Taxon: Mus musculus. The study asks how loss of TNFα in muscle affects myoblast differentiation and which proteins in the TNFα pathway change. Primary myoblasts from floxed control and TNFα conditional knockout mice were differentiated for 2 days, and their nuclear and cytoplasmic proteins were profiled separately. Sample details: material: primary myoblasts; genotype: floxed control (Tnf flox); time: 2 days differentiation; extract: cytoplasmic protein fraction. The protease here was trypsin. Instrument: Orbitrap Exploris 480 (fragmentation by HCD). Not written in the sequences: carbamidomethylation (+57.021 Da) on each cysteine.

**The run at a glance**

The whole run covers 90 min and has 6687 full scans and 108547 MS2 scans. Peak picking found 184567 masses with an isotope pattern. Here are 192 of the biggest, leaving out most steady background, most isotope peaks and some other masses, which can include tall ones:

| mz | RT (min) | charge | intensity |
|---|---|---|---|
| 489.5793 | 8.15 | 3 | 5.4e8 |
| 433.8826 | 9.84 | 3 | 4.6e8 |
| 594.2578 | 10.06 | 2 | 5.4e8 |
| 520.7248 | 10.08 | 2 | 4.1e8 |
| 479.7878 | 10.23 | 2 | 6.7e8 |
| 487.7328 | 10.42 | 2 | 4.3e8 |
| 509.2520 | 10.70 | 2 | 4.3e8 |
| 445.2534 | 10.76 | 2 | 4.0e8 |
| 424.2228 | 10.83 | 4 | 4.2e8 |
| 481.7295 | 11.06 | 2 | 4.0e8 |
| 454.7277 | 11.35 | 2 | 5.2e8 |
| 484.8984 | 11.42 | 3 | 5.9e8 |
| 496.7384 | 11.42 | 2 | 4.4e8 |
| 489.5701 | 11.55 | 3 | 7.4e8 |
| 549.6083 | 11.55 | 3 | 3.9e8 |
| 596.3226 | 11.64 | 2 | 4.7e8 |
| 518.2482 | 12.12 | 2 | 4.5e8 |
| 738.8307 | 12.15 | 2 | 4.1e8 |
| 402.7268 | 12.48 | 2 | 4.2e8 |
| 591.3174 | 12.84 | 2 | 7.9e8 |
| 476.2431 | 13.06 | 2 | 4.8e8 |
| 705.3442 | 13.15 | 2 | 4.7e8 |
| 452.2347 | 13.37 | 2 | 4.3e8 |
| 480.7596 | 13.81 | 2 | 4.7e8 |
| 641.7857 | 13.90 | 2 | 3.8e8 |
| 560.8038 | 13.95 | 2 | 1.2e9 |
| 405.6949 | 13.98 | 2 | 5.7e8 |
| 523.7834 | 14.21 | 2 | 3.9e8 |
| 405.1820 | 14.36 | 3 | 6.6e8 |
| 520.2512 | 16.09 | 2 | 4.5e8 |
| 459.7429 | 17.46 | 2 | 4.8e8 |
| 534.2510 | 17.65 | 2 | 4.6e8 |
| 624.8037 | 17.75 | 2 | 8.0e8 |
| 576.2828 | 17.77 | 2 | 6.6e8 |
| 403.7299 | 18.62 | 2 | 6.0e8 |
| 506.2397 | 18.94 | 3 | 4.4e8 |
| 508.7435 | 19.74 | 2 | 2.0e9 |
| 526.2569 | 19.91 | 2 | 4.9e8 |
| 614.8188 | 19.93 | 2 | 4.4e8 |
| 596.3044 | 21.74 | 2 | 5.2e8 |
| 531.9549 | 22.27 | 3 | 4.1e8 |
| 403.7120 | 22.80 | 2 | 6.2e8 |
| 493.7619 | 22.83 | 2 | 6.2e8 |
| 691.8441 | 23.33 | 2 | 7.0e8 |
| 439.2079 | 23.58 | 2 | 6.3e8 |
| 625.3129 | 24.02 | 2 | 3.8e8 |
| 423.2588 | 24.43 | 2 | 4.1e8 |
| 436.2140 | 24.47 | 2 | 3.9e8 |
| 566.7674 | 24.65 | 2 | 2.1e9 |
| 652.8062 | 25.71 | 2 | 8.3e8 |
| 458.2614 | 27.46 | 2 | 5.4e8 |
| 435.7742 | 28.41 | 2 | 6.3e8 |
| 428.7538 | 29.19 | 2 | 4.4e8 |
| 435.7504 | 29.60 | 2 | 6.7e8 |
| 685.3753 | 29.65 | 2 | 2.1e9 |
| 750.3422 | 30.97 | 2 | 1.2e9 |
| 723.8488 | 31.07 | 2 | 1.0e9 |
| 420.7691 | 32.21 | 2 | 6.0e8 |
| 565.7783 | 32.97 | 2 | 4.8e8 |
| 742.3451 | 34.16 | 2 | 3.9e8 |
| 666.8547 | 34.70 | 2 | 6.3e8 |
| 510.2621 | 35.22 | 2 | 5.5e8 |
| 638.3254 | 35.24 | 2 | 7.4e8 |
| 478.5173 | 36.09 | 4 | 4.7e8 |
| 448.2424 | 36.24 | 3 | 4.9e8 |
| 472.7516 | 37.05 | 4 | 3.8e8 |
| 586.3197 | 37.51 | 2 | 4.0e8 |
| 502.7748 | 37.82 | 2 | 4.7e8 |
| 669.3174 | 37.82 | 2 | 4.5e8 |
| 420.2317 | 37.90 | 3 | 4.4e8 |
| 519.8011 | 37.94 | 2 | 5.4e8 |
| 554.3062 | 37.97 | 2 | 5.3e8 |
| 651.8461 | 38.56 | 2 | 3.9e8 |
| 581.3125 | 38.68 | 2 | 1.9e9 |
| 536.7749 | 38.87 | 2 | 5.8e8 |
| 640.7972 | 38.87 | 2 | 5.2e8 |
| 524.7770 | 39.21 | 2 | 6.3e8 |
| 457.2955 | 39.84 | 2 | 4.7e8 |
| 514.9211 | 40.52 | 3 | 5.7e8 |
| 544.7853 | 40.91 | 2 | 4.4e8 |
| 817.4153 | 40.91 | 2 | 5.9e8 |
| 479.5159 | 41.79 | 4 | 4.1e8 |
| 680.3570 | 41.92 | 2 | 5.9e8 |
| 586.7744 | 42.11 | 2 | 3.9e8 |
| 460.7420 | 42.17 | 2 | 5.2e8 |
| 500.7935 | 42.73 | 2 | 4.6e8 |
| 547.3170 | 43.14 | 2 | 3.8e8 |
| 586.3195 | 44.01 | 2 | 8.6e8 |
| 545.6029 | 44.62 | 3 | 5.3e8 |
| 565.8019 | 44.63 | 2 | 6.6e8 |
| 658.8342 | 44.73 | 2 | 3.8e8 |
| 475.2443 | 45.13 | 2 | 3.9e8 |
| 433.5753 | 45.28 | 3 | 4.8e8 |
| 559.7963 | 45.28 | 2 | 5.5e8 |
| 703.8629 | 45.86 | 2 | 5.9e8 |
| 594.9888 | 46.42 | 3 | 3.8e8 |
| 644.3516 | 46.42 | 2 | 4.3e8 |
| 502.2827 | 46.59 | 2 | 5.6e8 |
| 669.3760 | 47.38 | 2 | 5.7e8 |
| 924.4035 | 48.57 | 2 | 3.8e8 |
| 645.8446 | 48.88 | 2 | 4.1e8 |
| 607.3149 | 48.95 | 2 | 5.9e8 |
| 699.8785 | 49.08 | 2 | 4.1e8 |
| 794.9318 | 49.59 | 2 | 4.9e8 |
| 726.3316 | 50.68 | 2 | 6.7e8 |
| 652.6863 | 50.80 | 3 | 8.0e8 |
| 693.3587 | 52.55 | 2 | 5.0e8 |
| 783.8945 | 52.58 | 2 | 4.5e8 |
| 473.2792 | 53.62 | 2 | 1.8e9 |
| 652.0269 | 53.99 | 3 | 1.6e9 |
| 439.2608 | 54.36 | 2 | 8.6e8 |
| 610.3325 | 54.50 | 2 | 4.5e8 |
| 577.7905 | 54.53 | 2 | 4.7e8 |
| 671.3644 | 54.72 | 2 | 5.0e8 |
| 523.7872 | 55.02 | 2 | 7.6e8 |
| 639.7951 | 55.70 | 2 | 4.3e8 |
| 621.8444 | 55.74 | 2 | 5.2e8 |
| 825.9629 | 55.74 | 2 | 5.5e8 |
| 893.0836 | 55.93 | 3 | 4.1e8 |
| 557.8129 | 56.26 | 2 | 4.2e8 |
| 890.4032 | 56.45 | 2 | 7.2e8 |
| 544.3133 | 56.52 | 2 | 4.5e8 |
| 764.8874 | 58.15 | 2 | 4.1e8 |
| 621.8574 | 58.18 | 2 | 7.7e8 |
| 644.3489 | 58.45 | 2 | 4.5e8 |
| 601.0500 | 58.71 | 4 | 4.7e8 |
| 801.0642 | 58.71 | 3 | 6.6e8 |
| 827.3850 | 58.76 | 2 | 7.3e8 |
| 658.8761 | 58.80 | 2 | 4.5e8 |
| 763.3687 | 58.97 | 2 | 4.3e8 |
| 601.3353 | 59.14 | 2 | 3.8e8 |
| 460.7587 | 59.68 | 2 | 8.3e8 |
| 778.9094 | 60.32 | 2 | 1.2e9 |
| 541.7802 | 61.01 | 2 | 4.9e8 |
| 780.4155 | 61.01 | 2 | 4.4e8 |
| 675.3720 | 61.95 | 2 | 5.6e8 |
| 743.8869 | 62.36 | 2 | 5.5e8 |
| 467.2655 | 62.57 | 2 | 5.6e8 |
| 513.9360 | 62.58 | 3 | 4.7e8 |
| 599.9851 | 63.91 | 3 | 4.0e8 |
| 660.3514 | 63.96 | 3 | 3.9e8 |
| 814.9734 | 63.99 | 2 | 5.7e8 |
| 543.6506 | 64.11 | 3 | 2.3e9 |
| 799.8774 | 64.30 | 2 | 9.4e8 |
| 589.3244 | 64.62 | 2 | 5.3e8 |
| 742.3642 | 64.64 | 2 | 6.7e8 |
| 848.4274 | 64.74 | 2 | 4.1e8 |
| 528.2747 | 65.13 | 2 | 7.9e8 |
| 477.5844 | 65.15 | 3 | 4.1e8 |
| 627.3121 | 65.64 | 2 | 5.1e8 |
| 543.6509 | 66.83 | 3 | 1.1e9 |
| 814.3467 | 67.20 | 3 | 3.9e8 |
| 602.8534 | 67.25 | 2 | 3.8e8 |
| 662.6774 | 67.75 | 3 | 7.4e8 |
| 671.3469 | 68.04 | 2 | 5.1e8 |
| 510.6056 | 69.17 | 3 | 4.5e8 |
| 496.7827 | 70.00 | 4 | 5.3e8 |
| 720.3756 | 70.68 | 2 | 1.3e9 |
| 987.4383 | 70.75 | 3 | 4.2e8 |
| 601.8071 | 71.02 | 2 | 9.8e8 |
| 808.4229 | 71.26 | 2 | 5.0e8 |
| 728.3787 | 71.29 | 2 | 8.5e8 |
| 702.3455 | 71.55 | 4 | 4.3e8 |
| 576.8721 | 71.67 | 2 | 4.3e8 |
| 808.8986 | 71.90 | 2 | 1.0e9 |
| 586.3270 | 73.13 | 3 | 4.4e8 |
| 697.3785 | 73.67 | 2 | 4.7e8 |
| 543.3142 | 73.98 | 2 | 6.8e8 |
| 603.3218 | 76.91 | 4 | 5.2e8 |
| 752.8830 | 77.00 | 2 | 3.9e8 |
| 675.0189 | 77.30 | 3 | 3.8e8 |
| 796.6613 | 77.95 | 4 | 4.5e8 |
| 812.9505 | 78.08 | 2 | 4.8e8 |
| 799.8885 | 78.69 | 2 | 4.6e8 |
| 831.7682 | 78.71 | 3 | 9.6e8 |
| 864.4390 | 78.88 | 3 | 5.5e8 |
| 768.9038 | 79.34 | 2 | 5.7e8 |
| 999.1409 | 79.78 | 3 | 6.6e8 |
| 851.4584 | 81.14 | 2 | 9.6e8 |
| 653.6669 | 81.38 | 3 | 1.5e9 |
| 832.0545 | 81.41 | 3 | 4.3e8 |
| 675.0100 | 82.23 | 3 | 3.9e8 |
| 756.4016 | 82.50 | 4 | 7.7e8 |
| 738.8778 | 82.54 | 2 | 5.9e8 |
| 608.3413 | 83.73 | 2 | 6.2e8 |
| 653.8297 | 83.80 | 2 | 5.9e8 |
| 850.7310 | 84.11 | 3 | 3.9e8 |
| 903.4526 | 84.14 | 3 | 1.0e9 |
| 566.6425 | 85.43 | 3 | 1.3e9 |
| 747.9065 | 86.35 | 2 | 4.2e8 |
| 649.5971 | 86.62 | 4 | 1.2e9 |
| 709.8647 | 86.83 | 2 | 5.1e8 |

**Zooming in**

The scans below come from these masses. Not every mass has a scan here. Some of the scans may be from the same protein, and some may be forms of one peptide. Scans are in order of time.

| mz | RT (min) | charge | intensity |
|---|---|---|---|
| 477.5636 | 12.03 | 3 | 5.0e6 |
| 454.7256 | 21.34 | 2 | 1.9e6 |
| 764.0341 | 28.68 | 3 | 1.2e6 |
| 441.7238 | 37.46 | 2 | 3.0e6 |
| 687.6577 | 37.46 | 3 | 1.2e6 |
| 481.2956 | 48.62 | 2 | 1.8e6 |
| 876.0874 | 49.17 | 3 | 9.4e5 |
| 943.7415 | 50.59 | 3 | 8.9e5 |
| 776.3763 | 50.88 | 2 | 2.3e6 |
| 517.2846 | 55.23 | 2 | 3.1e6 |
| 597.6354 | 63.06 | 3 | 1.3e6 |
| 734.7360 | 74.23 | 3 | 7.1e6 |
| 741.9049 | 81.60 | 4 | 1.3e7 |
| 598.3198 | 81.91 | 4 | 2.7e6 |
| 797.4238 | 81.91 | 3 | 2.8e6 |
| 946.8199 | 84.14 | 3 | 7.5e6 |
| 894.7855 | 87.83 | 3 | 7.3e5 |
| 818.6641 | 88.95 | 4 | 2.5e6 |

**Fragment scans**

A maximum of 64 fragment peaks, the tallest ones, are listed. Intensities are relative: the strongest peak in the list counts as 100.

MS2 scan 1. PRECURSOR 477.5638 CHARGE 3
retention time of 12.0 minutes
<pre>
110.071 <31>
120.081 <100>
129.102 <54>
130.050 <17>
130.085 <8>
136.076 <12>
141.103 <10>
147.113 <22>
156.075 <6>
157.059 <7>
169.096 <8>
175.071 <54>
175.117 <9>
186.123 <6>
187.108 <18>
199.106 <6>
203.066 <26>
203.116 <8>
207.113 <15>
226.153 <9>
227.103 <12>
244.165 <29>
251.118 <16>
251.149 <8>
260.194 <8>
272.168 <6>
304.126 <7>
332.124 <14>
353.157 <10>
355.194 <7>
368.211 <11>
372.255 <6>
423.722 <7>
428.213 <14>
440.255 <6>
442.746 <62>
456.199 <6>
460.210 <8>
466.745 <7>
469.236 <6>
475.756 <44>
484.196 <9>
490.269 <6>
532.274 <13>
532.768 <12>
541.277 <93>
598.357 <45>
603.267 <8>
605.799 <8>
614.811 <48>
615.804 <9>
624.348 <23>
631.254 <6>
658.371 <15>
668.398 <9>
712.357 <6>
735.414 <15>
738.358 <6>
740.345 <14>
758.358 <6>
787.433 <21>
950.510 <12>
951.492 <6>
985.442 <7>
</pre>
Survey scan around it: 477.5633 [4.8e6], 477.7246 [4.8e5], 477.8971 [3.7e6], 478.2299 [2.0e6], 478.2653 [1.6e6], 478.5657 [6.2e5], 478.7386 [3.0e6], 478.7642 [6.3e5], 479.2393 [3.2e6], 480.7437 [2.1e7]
Top candidate: DSFMSQHPEKPK 0.99
From: Platelet-derived growth factor receptor alpha (Pdgfra, P26618)
Identified fragments:
  110.071 imm H
  120.081 imm F
  129.102 y1-H2O
  130.085 y1-NH3
  147.113 y1
  175.071 a2
  199.106 internal-PE-CO
  203.066 b2
  226.153 y2-H2O
  227.103 internal-PE
  244.165 y2
  332.124 b3-H2O
  353.157 internal-SQH
  355.194 internal-PEK
  368.211 y6^2
  475.756 y8^2
  484.196 internal-MSQH
  532.274 y9-H2O^2
  532.768 y9-NH3^2
  541.277 y9^2
  598.357 y5
  605.799 y10-H2O^2
  614.811 y10^2
  735.414 y6
  950.510 y8

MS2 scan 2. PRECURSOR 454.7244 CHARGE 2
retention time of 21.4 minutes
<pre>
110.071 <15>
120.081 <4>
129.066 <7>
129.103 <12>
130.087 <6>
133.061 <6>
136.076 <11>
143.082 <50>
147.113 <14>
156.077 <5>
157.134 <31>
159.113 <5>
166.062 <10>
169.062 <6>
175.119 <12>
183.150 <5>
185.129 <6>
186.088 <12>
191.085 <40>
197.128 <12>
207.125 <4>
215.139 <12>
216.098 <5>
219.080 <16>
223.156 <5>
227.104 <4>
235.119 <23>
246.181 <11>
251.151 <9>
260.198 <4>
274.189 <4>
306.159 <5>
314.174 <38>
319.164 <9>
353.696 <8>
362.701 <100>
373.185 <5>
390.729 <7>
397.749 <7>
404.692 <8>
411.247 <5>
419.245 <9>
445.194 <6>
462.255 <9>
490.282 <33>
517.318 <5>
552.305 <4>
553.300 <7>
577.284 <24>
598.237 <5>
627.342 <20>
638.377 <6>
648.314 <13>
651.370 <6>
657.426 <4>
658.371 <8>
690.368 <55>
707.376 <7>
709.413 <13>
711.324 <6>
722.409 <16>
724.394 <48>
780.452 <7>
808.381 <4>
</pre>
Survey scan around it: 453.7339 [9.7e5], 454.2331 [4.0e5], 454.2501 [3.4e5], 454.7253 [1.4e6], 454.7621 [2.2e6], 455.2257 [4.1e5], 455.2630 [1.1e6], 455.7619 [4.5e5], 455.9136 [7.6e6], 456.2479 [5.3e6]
Top candidate: SMLDSEVK 0.99
From: Platelet-derived growth factor receptor alpha (Pdgfra, P26618)
Identified fragments:
  129.103 y1-H2O
  130.087 y1-NH3
  147.113 y1
  191.085 a2
  219.080 b2
  246.181 y2
  462.255 y4
  577.284 y5
  690.368 y6

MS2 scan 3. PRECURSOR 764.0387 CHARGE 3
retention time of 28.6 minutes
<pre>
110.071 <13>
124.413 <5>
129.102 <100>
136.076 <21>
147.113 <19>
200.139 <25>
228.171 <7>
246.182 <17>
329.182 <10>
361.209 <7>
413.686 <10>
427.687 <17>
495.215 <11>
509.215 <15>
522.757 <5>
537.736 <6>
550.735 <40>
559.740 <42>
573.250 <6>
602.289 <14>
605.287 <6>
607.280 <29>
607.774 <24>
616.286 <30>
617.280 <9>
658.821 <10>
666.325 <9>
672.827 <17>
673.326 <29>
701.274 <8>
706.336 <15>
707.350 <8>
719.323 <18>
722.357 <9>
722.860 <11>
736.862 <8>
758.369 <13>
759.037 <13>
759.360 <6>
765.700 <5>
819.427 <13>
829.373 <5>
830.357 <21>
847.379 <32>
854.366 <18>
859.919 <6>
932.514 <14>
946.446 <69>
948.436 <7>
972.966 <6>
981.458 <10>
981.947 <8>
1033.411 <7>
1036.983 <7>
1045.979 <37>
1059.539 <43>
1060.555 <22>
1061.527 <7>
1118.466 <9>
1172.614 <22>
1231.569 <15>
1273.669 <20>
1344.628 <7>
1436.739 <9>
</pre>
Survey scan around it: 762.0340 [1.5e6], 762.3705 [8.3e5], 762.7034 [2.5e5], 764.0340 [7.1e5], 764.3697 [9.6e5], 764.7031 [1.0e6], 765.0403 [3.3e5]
Top candidate: AKEEDSGHYTIIVQNEDDVK 0.90
From: Platelet-derived growth factor receptor alpha (Pdgfra, P26618)
Identified fragments:
  110.071 imm H
  129.102 y1-H2O
  136.076 imm Y
  147.113 y1
  200.139 b2
  228.171 y2-H2O
  246.182 y2
  329.182 b3
  361.209 y3
  427.687 b8^2
  509.215 b9^2
  550.735 b10-H2O^2
  559.740 b10^2
  573.250 b5
  605.287 y5
  607.280 b11-H2O^2
  607.774 b11-NH3^2
  616.286 b11^2
  672.827 b12^2
  719.323 y6
  722.357 b13^2
  722.860 b13^2+i
  758.369 precursor-NH3^3
  829.373 y7-H2O
  830.357 y7-NH3
  847.379 y7
  854.366 b8
  946.446 y8
  981.458 y17^2
  1036.983 y18-H2O^2
  1045.979 y18^2
  1059.539 y9
  1118.466 b10
  1172.614 y10
  1231.569 b11
  1273.669 y11
  1344.628 b12
  1436.739 y12

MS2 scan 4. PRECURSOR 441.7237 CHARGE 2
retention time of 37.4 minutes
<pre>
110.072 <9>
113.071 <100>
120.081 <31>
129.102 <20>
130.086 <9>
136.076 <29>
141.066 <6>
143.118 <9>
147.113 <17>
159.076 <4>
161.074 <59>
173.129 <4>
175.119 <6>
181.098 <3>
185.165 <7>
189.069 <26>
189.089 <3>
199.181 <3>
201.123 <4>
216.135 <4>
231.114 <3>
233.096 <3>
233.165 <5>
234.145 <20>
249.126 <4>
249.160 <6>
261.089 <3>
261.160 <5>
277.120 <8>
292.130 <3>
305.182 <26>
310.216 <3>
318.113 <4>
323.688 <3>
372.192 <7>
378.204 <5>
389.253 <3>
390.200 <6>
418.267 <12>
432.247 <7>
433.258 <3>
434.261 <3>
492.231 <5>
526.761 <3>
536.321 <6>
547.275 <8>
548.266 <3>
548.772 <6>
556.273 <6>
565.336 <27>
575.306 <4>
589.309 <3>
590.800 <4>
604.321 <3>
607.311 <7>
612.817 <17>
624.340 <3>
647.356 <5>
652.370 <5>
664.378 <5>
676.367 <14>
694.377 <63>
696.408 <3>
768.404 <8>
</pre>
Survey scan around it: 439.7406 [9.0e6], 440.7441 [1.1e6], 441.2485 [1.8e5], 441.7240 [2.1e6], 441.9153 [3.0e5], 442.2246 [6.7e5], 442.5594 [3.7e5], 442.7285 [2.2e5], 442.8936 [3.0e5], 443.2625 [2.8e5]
Top candidate: GMEFLASK 0.99
From: Platelet-derived growth factor receptor alpha (Pdgfra, P26618)
Identified fragments:
  120.081 imm F
  129.102 y1-H2O
  130.086 y1-NH3
  141.066 internal-AS-H2O
  147.113 y1
  159.076 internal-AS
  161.074 a2
  189.069 b2
  201.123 y4-NH3^2
  216.135 y2-H2O
  233.096 internal-ME-CO
  233.165 internal-FL-CO
  234.145 y2
  249.126 internal-EF-CO
  261.089 internal-ME
  261.160 internal-FL
  277.120 internal-EF
  305.182 y3
  318.113 b3
  372.192 internal-EFL-H2O
  390.200 internal-EFL
  418.267 y4
  565.336 y5
  676.367 y6-H2O
  694.377 y6

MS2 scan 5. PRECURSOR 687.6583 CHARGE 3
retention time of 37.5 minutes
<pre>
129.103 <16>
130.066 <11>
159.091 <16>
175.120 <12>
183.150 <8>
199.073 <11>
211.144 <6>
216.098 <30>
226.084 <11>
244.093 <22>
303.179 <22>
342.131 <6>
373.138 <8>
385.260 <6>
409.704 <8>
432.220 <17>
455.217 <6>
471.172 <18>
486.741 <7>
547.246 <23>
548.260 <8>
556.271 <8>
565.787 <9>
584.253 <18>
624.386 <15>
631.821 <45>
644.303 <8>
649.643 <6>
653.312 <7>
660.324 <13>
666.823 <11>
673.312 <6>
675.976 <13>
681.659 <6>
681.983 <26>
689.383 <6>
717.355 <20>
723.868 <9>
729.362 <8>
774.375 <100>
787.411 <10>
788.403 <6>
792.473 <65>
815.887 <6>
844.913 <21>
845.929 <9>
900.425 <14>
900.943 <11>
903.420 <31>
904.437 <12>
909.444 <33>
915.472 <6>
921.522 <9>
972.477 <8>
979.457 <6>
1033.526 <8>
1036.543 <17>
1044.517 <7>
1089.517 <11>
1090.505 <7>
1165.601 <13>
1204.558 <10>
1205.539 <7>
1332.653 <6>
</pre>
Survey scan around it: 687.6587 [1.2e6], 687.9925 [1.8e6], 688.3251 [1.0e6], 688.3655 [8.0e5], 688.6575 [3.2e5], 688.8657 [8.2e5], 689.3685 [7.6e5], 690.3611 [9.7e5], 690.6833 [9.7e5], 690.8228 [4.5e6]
Top candidate: NEEDKLKDWEGGLDEQR 0.99
From: Platelet-derived growth factor receptor alpha (Pdgfra, P26618)
Identified fragments:
  159.091 imm W
  175.120 y1
  216.098 a2
  226.084 b2-H2O
  244.093 b2
  303.179 y2
  373.138 b3
  432.220 y3
  486.741 b8^2
  547.246 y4
  644.303 b10^2
  649.643 y16^3
  660.324 y5
  666.823 y11^2
  681.659 precursor-H2O^3
  681.983 precursor-NH3^3
  717.355 y6
  774.375 y7
  787.411 y13^2
  844.913 y14^2
  900.425 y15-H2O^2
  900.943 y15-NH3^2
  903.420 y8
  909.444 y15^2
  972.477 b8
  1089.517 y9
  1332.653 y11
Another precursor seems to contribute: LPEDEPAPAAPLR, charge 2, m/z 688.37; its peaks: b2 211.144, y3 385.260, b4 455.217, y6 624.386, y8 792.473, y9 921.522, y10 1036.543

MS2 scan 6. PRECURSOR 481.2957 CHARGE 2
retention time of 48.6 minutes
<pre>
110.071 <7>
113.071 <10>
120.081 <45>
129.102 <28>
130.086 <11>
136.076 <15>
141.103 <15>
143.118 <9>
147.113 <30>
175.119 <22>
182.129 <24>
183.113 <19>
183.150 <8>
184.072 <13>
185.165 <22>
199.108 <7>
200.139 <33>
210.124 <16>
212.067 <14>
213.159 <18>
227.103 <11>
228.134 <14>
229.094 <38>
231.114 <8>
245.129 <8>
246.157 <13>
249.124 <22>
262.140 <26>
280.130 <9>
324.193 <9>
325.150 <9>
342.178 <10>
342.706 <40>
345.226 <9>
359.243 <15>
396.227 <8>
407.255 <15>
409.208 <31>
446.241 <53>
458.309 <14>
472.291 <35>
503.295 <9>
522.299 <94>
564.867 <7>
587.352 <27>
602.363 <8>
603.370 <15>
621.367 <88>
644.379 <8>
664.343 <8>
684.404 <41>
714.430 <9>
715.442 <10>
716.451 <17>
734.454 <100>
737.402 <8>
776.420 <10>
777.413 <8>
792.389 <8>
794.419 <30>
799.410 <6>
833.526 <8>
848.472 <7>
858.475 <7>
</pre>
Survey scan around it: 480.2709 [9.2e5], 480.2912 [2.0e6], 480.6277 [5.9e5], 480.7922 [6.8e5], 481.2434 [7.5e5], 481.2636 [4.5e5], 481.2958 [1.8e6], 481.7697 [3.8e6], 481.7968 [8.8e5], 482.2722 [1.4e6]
Top candidate: QVLVYLAR 0.99
From: Carboxypeptidase D (Cpd, O89001)
Identified fragments:
  136.076 imm Y
  175.119 y1
  200.139 a2
  210.124 b2-H2O
  228.134 b2
  246.157 y2
  324.193 b3-NH3
  359.243 y3
  472.291 precursor-H2O^2
  522.299 y4
  621.367 y5
  734.454 y6
  833.526 y7

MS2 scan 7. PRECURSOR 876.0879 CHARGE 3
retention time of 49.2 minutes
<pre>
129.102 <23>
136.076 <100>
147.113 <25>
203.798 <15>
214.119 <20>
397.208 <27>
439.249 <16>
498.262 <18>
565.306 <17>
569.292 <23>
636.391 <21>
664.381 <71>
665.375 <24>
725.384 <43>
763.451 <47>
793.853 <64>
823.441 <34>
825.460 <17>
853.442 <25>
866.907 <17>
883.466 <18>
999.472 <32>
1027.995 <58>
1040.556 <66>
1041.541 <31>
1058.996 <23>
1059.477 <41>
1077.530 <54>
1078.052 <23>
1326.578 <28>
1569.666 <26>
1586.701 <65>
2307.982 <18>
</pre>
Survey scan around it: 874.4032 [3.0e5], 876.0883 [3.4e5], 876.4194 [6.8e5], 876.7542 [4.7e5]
Top candidate: LHGGSLVVNYPYDDNEQGVATYSK 0.99
From: Carboxypeptidase D (Cpd, O89001)
Identified fragments:
  129.102 y1-H2O
  136.076 imm Y
  147.113 y1
  214.119 internal-VN
  397.208 y3
  439.249 b9^2
  498.262 y4
  565.306 b6
  569.292 y5
  664.381 b7
  725.384 y7
  763.451 b8
  793.853 y14^2
  853.442 y8
  1040.556 b10
  1326.578 y12
  1569.666 y14-NH3
  1586.701 y14

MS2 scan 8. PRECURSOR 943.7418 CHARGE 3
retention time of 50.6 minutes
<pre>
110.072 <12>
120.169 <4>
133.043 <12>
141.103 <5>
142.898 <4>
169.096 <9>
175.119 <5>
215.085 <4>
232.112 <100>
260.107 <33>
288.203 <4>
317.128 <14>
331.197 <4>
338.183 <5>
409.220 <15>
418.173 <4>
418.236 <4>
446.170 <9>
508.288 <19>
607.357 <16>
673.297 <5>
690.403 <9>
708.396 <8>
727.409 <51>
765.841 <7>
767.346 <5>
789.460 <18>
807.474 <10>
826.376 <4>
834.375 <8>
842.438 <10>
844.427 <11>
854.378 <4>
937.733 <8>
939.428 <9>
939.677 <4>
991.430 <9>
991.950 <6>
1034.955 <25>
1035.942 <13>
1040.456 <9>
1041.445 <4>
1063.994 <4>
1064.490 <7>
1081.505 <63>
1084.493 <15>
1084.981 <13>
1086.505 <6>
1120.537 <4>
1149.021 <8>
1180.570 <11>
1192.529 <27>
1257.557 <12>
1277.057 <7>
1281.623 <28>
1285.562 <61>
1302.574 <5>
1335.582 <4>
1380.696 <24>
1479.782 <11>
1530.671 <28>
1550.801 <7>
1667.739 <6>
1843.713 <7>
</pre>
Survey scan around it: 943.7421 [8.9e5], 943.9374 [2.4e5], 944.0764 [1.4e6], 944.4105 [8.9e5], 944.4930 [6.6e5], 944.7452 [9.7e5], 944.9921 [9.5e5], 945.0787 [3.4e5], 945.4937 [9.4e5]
Top candidate: CVGESEVSWQHPMSEEDDPNVEIR 0.99
From: Platelet-derived growth factor receptor alpha (Pdgfra, P26618)
Identified fragments:
  110.072 imm H
  133.043 a1
  175.119 y1
  232.112 a2
  260.107 b2
  288.203 y2
  317.128 b3
  418.173 a4
  446.170 b4
  727.409 y6
  765.841 y13^2
  834.375 y14^2
  842.438 y7
  937.733 precursor-H2O^3
  991.430 y16^2
  1034.955 y17^2
  1084.493 y18^2
  1086.505 y9
  1149.021 y19^2
  1192.529 y20^2
  1277.057 y22-NH3^2
  1285.562 y22^2
  1302.574 y11
  1530.671 y13
  1667.739 y14

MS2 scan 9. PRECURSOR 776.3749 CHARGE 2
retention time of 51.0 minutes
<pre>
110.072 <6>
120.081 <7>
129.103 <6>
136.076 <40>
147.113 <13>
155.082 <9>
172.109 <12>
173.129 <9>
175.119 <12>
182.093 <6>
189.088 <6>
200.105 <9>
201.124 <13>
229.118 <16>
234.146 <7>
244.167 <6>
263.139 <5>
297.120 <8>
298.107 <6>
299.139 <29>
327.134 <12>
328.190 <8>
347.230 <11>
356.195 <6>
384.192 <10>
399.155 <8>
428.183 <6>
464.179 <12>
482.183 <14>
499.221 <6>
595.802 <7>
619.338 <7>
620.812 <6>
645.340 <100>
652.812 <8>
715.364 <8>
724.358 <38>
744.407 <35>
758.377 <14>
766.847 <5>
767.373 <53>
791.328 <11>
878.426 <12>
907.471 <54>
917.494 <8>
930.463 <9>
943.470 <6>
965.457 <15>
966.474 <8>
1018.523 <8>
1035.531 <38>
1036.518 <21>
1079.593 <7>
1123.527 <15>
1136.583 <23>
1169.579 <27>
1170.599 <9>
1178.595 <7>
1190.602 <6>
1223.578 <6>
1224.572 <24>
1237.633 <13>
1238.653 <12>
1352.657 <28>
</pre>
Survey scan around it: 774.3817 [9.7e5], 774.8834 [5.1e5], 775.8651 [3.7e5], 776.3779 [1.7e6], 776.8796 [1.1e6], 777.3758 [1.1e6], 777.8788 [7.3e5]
Top candidate: QADTTQYVPMLER 0.99
From: Platelet-derived growth factor receptor alpha (Pdgfra, P26618)
Identified fragments:
  136.076 imm Y
  172.109 a2
  175.119 y1
  182.093 b2-H2O
  200.105 b2
  263.139 internal-YV
  297.120 b3-H2O
  298.107 b3-NH3
  399.155 b4-NH3
  499.221 b5-H2O
  645.340 y5
  744.407 y6
  767.373 precursor-H2O^2
  791.328 b7-NH3
  907.471 y7
  1035.531 y8
  1136.583 y9
  1237.633 y10
  1352.657 y11

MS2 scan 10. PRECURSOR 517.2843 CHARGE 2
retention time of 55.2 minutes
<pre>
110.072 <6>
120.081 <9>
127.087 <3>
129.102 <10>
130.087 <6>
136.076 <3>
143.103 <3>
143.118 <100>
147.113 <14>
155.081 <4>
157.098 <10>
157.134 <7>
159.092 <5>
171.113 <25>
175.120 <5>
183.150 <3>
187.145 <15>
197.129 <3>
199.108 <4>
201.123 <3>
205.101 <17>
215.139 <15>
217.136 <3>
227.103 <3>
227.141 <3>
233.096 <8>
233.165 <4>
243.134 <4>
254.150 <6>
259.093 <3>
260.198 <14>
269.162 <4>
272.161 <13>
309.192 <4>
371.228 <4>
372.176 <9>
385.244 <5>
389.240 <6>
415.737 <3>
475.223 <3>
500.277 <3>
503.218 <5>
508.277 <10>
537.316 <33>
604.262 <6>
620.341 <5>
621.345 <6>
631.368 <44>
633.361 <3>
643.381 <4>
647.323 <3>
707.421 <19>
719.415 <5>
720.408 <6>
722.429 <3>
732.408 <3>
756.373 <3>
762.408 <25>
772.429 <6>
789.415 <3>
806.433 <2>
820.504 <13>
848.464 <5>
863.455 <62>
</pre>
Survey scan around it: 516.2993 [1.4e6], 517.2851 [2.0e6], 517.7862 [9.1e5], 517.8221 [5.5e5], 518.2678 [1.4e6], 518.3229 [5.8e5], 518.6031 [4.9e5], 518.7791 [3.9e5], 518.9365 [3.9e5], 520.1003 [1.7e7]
Top candidate: GITMLEEIK 0.99
From: Platelet-derived growth factor receptor alpha (Pdgfra, P26618)
Identified fragments:
  129.102 y1-H2O
  130.087 y1-NH3
  143.118 a2
  147.113 y1
  171.113 b2
  187.145 internal-IT-CO
  197.129 internal-IT-H2O
  205.101 internal-TM-CO
  215.139 internal-IT
  233.096 internal-TM
  243.134 internal-LE
  254.150 b3-H2O
  259.093 internal-EE
  260.198 y2
  272.161 b3
  371.228 y3-H2O
  372.176 internal-LEE
  389.240 y3
  475.223 internal-TMLE
  500.277 y4-H2O
  503.218 internal-MLEE
  508.277 precursor-H2O^2
  631.368 y5
  762.408 y6
  863.455 y7

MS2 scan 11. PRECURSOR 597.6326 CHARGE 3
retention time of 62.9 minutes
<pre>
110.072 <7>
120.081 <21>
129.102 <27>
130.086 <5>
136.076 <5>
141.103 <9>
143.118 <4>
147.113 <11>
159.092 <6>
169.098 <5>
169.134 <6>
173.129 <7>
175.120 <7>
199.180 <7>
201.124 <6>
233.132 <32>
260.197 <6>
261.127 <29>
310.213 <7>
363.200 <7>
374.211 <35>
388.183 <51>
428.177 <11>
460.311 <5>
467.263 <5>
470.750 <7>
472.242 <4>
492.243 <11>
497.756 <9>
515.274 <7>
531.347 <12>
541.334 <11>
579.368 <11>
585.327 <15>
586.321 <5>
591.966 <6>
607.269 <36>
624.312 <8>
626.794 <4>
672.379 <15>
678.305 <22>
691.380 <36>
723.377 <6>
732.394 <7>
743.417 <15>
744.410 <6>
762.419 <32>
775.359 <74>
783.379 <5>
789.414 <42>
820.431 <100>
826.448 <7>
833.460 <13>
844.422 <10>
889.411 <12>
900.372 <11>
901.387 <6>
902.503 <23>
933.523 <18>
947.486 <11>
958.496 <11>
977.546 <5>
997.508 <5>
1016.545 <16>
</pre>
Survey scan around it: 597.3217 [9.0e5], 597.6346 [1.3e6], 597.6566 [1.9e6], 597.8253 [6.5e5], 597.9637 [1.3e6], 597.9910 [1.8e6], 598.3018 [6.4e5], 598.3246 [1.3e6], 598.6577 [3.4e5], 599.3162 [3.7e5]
Top candidate: KDLDIFGLNPADESTR 0.90
From: Platelet-derived growth factor receptor alpha (Pdgfra, P26618)
Identified fragments:
  120.081 imm F
  175.120 y1
  363.200 y3
  388.183 y7^2
  472.242 b4
  492.243 y4
  585.327 b5
  591.966 precursor-NH3^3
  607.269 y5
  678.305 y6
  732.394 b6
  775.359 y7
  789.414 b7
  889.411 y8
  902.503 b8
  1016.545 b9
Another precursor seems to contribute: KLALDMATNAACASLLK, charge 3, m/z 597.66; its peaks: y1 147.113, y2 260.197, y4 460.311, b5 541.334, b6 672.379, y6 691.380, b7 743.417, y7 762.419, y8 833.460

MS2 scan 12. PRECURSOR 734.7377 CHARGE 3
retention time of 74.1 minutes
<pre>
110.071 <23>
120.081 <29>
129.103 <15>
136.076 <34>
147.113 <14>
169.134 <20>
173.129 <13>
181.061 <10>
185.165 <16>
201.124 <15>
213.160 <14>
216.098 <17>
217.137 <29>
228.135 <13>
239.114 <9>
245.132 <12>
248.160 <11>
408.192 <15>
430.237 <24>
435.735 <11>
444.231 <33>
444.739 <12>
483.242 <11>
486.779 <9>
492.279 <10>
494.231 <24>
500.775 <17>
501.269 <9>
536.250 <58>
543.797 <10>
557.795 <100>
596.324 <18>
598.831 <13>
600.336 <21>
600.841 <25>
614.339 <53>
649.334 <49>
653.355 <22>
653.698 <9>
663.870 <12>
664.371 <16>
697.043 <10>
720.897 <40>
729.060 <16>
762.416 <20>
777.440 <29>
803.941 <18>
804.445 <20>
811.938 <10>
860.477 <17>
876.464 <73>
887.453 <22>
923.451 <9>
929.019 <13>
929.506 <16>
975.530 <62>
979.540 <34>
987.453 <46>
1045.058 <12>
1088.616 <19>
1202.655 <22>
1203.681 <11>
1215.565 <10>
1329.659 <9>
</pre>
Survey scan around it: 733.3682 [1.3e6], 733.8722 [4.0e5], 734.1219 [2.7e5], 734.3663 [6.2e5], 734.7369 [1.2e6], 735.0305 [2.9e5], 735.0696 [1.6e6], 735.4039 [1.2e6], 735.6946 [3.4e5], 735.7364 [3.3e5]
Top candidate: IMTHLGPHLNIVNLLGACTK 0.99
From: Platelet-derived growth factor receptor alpha (Pdgfra, P26618)
Identified fragments:
  110.071 imm H
  129.103 y1-H2O
  147.113 y1
  185.165 internal-IV-CO
  213.160 internal-IV
  217.137 a2
  228.135 internal-LN
  239.114 internal-TH
  245.132 b2
  248.160 y2
  408.192 y3
  444.231 b8^2
  483.242 b4
  500.775 b9^2
  536.250 y5
  557.795 b10^2
  596.324 b5
  614.339 b11^2
  649.334 y6
  653.355 b6
  663.870 b12^2
  664.371 b12^2+i
  697.043 y19^3
  720.897 b13^2
  729.060 precursor-NH3^3
  762.416 y7
  777.440 b14^2
  803.941 y15^2
  804.445 y15^2+i
  860.477 y16^2
  876.464 y8
  887.453 b8
  929.019 y17^2
  975.530 y9
  979.540 y18^2
  1045.058 y19^2
  1088.616 y10
  1202.655 y11

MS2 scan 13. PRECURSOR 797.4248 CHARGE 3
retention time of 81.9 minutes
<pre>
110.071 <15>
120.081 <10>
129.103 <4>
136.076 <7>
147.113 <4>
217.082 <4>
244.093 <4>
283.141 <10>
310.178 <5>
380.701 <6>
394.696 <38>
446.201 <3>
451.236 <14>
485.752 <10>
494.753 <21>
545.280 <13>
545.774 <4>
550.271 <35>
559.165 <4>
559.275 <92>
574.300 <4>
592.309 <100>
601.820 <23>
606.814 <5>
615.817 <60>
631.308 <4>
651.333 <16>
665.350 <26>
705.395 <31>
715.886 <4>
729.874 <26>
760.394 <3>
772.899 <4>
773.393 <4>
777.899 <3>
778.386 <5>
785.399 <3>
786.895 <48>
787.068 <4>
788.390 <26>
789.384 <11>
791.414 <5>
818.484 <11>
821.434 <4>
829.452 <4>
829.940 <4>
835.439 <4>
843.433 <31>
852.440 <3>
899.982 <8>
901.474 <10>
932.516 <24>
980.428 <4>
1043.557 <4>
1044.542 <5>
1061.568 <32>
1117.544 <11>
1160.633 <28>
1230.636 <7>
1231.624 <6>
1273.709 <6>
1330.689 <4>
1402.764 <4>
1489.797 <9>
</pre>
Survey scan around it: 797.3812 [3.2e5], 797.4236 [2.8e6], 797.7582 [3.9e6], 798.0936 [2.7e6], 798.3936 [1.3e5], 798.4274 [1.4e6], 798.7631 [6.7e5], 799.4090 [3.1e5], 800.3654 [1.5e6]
Top candidate: RPSFYHLSEIVENLLPGQYK 0.99
From: Platelet-derived growth factor receptor alpha (Pdgfra, P26618)
Identified fragments:
  110.071 imm H
  120.081 imm F
  129.103 y1-H2O
  136.076 imm Y
  147.113 y1
  217.082 internal-SE
  244.093 internal-EN
  283.141 internal-PGQ
  310.178 y2
  394.696 b6^2
  446.201 internal-PGQY
  451.236 b7^2
  485.752 b8-H2O^2
  494.753 b8^2
  550.271 b9-H2O^2
  559.275 b9^2
  592.309 y5
  606.814 b10-H2O^2
  615.817 b10^2
  651.333 b5
  665.350 b11^2
  705.395 y6
  729.874 b12^2
  760.394 a6
  777.899 b13-H2O^2
  778.386 b13-NH3^2
  786.895 b13^2
  788.390 b6
  791.414 precursor-H2O^3
  818.484 y7
  843.433 b14^2
  899.982 b15^2
  901.474 b7
  932.516 y8
  1043.557 y9-H2O
  1044.542 y9-NH3
  1061.568 y9
  1117.544 b9
  1160.633 y10
  1230.636 b10
  1273.709 y11
  1402.764 y12
  1489.797 y13

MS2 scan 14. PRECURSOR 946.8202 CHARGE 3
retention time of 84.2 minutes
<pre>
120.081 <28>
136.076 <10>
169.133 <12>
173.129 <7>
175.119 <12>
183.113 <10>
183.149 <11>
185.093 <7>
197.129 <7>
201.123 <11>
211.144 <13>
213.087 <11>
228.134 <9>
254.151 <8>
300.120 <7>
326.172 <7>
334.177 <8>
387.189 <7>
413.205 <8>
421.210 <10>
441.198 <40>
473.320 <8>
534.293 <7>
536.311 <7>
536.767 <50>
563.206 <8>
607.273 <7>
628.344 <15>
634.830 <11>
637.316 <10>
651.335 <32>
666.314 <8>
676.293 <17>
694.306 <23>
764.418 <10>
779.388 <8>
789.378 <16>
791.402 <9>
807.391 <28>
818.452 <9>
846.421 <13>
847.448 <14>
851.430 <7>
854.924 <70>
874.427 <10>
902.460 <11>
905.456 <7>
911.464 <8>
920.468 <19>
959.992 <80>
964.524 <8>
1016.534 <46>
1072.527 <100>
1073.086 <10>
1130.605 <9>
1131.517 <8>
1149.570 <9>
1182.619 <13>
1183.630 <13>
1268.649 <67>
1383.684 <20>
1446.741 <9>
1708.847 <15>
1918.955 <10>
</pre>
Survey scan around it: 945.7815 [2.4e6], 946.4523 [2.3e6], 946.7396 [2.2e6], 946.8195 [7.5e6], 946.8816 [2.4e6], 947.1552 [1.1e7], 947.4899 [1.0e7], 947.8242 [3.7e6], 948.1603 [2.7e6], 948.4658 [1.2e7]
Top candidate: LSADSGYIIPLPDIDPVPEEEDLGKR 0.99
From: Platelet-derived growth factor receptor alpha (Pdgfra, P26618)
Identified fragments:
  136.076 imm Y
  169.133 internal-PV-CO
  173.129 a2
  175.119 y1
  183.113 b2-H2O
  183.149 internal-IP-CO
  185.093 internal-PD-CO
  197.129 internal-PV
  201.123 b2
  211.144 internal-IP
  213.087 internal-PD
  254.151 b3-H2O
  326.172 internal-LPD
  334.177 internal-GYI
  387.189 b4
  421.210 internal-SGYI
  441.198 internal-PDID
  473.320 y4
  536.311 internal-PLPDI
  536.767 y9^2
  634.830 y11^2
  637.316 internal-PDIDPV
  651.335 internal-PLPDID
  666.314 a7
  676.293 b7-H2O
  694.306 b7
  789.378 b8-H2O
  807.391 b8
  846.421 y7
  854.924 y15^2
  902.460 b9-H2O
  911.464 y16^2
  920.468 b9
  959.992 y17^2
  1016.534 y18^2
  1072.527 y9
  1073.086 y19^2
  1130.605 b11
  1268.649 y11
  1383.684 y12
  1708.847 y15
  1918.955 y17

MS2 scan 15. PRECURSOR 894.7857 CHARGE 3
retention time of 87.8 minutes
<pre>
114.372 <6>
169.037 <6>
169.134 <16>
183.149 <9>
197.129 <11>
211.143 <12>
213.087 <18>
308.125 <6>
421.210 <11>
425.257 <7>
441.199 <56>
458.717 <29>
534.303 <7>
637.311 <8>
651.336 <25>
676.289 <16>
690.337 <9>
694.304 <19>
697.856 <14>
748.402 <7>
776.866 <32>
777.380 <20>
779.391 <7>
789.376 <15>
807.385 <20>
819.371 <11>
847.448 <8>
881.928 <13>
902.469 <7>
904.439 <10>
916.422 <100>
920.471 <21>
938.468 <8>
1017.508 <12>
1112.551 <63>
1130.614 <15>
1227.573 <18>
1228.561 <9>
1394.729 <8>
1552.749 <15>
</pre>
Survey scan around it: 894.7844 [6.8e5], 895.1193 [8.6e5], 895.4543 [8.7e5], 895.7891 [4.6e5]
Against scan 14, this peptide measures about 156.10 Da lighter. Shared peaks include scan 14's b7, b8, b9 and b11. Moved by the same mass, divided by the ion's charge: scan 14's y9 to 916.422 (y8 here), y9^2 to 458.717 (y8^2 here), y11 to 1112.551 (y10 here), y12 to 1227.573 (y11 here), y15 to 1552.749 (y14 here).
Top candidate: LSADSGYIIPLPDIDPVPEEEDLGK 0.90
From: Platelet-derived growth factor receptor alpha (Pdgfra, P26618)
Identified fragments:
  169.134 internal-PV-CO
  183.149 internal-IP-CO
  197.129 internal-PV
  211.143 internal-IP
  213.087 internal-PD
  308.125 internal-SGY
  421.210 internal-SGYI
  441.199 internal-PDID
  458.717 y8^2
  651.336 internal-PLPDID
  676.289 b7-H2O
  690.337 y6
  694.304 b7
  776.866 y14^2
  779.391 a8
  789.376 b8-H2O
  807.385 b8
  819.371 y7
  881.928 y16^2
  902.469 b9-H2O
  916.422 y8
  920.471 b9
  938.468 y17^2
  1017.508 b10
  1112.551 y10
  1130.614 b11
  1227.573 y11
  1552.749 y14

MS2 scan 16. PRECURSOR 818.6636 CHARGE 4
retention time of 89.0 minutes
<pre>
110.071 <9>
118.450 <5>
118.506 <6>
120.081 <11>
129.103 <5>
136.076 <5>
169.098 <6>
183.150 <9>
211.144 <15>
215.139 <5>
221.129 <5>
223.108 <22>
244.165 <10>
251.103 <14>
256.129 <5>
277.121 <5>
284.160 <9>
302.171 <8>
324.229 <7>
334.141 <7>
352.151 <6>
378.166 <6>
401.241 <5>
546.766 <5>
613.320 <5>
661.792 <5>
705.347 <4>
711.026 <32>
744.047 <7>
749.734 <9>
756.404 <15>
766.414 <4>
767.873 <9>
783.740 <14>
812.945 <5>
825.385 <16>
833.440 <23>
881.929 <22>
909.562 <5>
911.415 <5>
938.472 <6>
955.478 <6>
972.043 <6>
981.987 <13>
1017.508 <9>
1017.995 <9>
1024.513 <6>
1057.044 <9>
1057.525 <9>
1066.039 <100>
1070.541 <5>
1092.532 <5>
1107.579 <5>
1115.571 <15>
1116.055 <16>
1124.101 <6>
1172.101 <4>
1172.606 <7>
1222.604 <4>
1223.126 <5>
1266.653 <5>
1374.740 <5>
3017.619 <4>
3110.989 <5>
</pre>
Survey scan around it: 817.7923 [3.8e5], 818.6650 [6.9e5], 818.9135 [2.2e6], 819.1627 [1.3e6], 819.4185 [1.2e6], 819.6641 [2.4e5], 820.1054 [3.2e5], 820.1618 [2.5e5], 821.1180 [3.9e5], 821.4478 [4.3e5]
Top candidate: SYTFELSTLVPASILDLVDDHHGSGGGQTVR 0.90
From: Platelet-derived growth factor receptor alpha (Pdgfra, P26618)
Identified fragments:
  110.071 imm H
  120.081 imm F
  136.076 imm Y
  169.098 internal-PA
  215.139 internal-TL
  223.108 a2
  251.103 b2
  256.129 internal-PAS
  277.121 internal-FE
  284.160 internal-LST-H2O
  302.171 internal-LST
  334.141 b3-H2O
  352.151 b3
  378.166 internal-TFE
  401.241 internal-STLV
  546.766 y11^2
  661.792 y13^2
  711.026 y21^3
  744.047 y22^3
  767.873 y15^2
  825.385 y16^2
  881.929 y17^2
  911.415 b8-H2O
  938.472 y18^2
  955.478 y10
  981.987 y19^2
  1017.508 y20^2
  1057.525 y21-NH3^2
  1066.039 y21^2
  1092.532 y11
  1115.571 y22^2
  1172.101 y23^2
  1172.606 y23^2+i

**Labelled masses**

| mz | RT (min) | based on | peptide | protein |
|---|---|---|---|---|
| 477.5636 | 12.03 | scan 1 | DSFMSQHPEKPK | Pdgfra |
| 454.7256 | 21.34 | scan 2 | SMLDSEVK | Pdgfra |
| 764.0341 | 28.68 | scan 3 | AKEEDSGHYTIIVQNEDDVK | Pdgfra |
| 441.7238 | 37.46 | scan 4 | GMEFLASK | Pdgfra |
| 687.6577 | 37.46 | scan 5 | NEEDKLKDWEGGLDEQR | Pdgfra |
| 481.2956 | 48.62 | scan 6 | QVLVYLAR | Cpd |
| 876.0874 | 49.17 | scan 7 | LHGGSLVVNYPYDDNEQGVATYSK | Cpd |
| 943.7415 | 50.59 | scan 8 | CVGESEVSWQHPMSEEDDPNVEIR | Pdgfra |
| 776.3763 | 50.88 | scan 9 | QADTTQYVPMLER | Pdgfra |
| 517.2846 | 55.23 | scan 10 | GITMLEEIK | Pdgfra |
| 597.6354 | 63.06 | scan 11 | KDLDIFGLNPADESTR | Pdgfra |
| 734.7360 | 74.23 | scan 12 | IMTHLGPHLNIVNLLGACTK | Pdgfra |
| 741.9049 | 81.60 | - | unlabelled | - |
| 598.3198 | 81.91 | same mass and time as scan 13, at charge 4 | RPSFYHLSEIVENLLPGQYK | Pdgfra |
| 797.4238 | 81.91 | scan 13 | RPSFYHLSEIVENLLPGQYK | Pdgfra |
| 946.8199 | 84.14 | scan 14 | LSADSGYIIPLPDIDPVPEEEDLGKR | Pdgfra |
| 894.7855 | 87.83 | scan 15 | LSADSGYIIPLPDIDPVPEEEDLGK | Pdgfra |
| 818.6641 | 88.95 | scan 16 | SYTFELSTLVPASILDLVDDHHGSGGGQTVR | Pdgfra |

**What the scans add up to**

- Scans 1, 2, 3, 4, 5, 8, 9, 10, 11, 12, 13, 14, 15 and 16: 14 peptides of Platelet-derived growth factor receptor alpha (Pdgfra, P26618). These scans cover residues 49-72, 257-265, 384-434, 647-666, 691-718, 736-748, 772-779, 805-812, 940-959 and 995-1037 of its 1089 residues.
- Scans 6 and 7: 2 peptides of Carboxypeptidase D (Cpd, O89001). These scans cover residues 146-153 and 669-692 of its 1377 residues.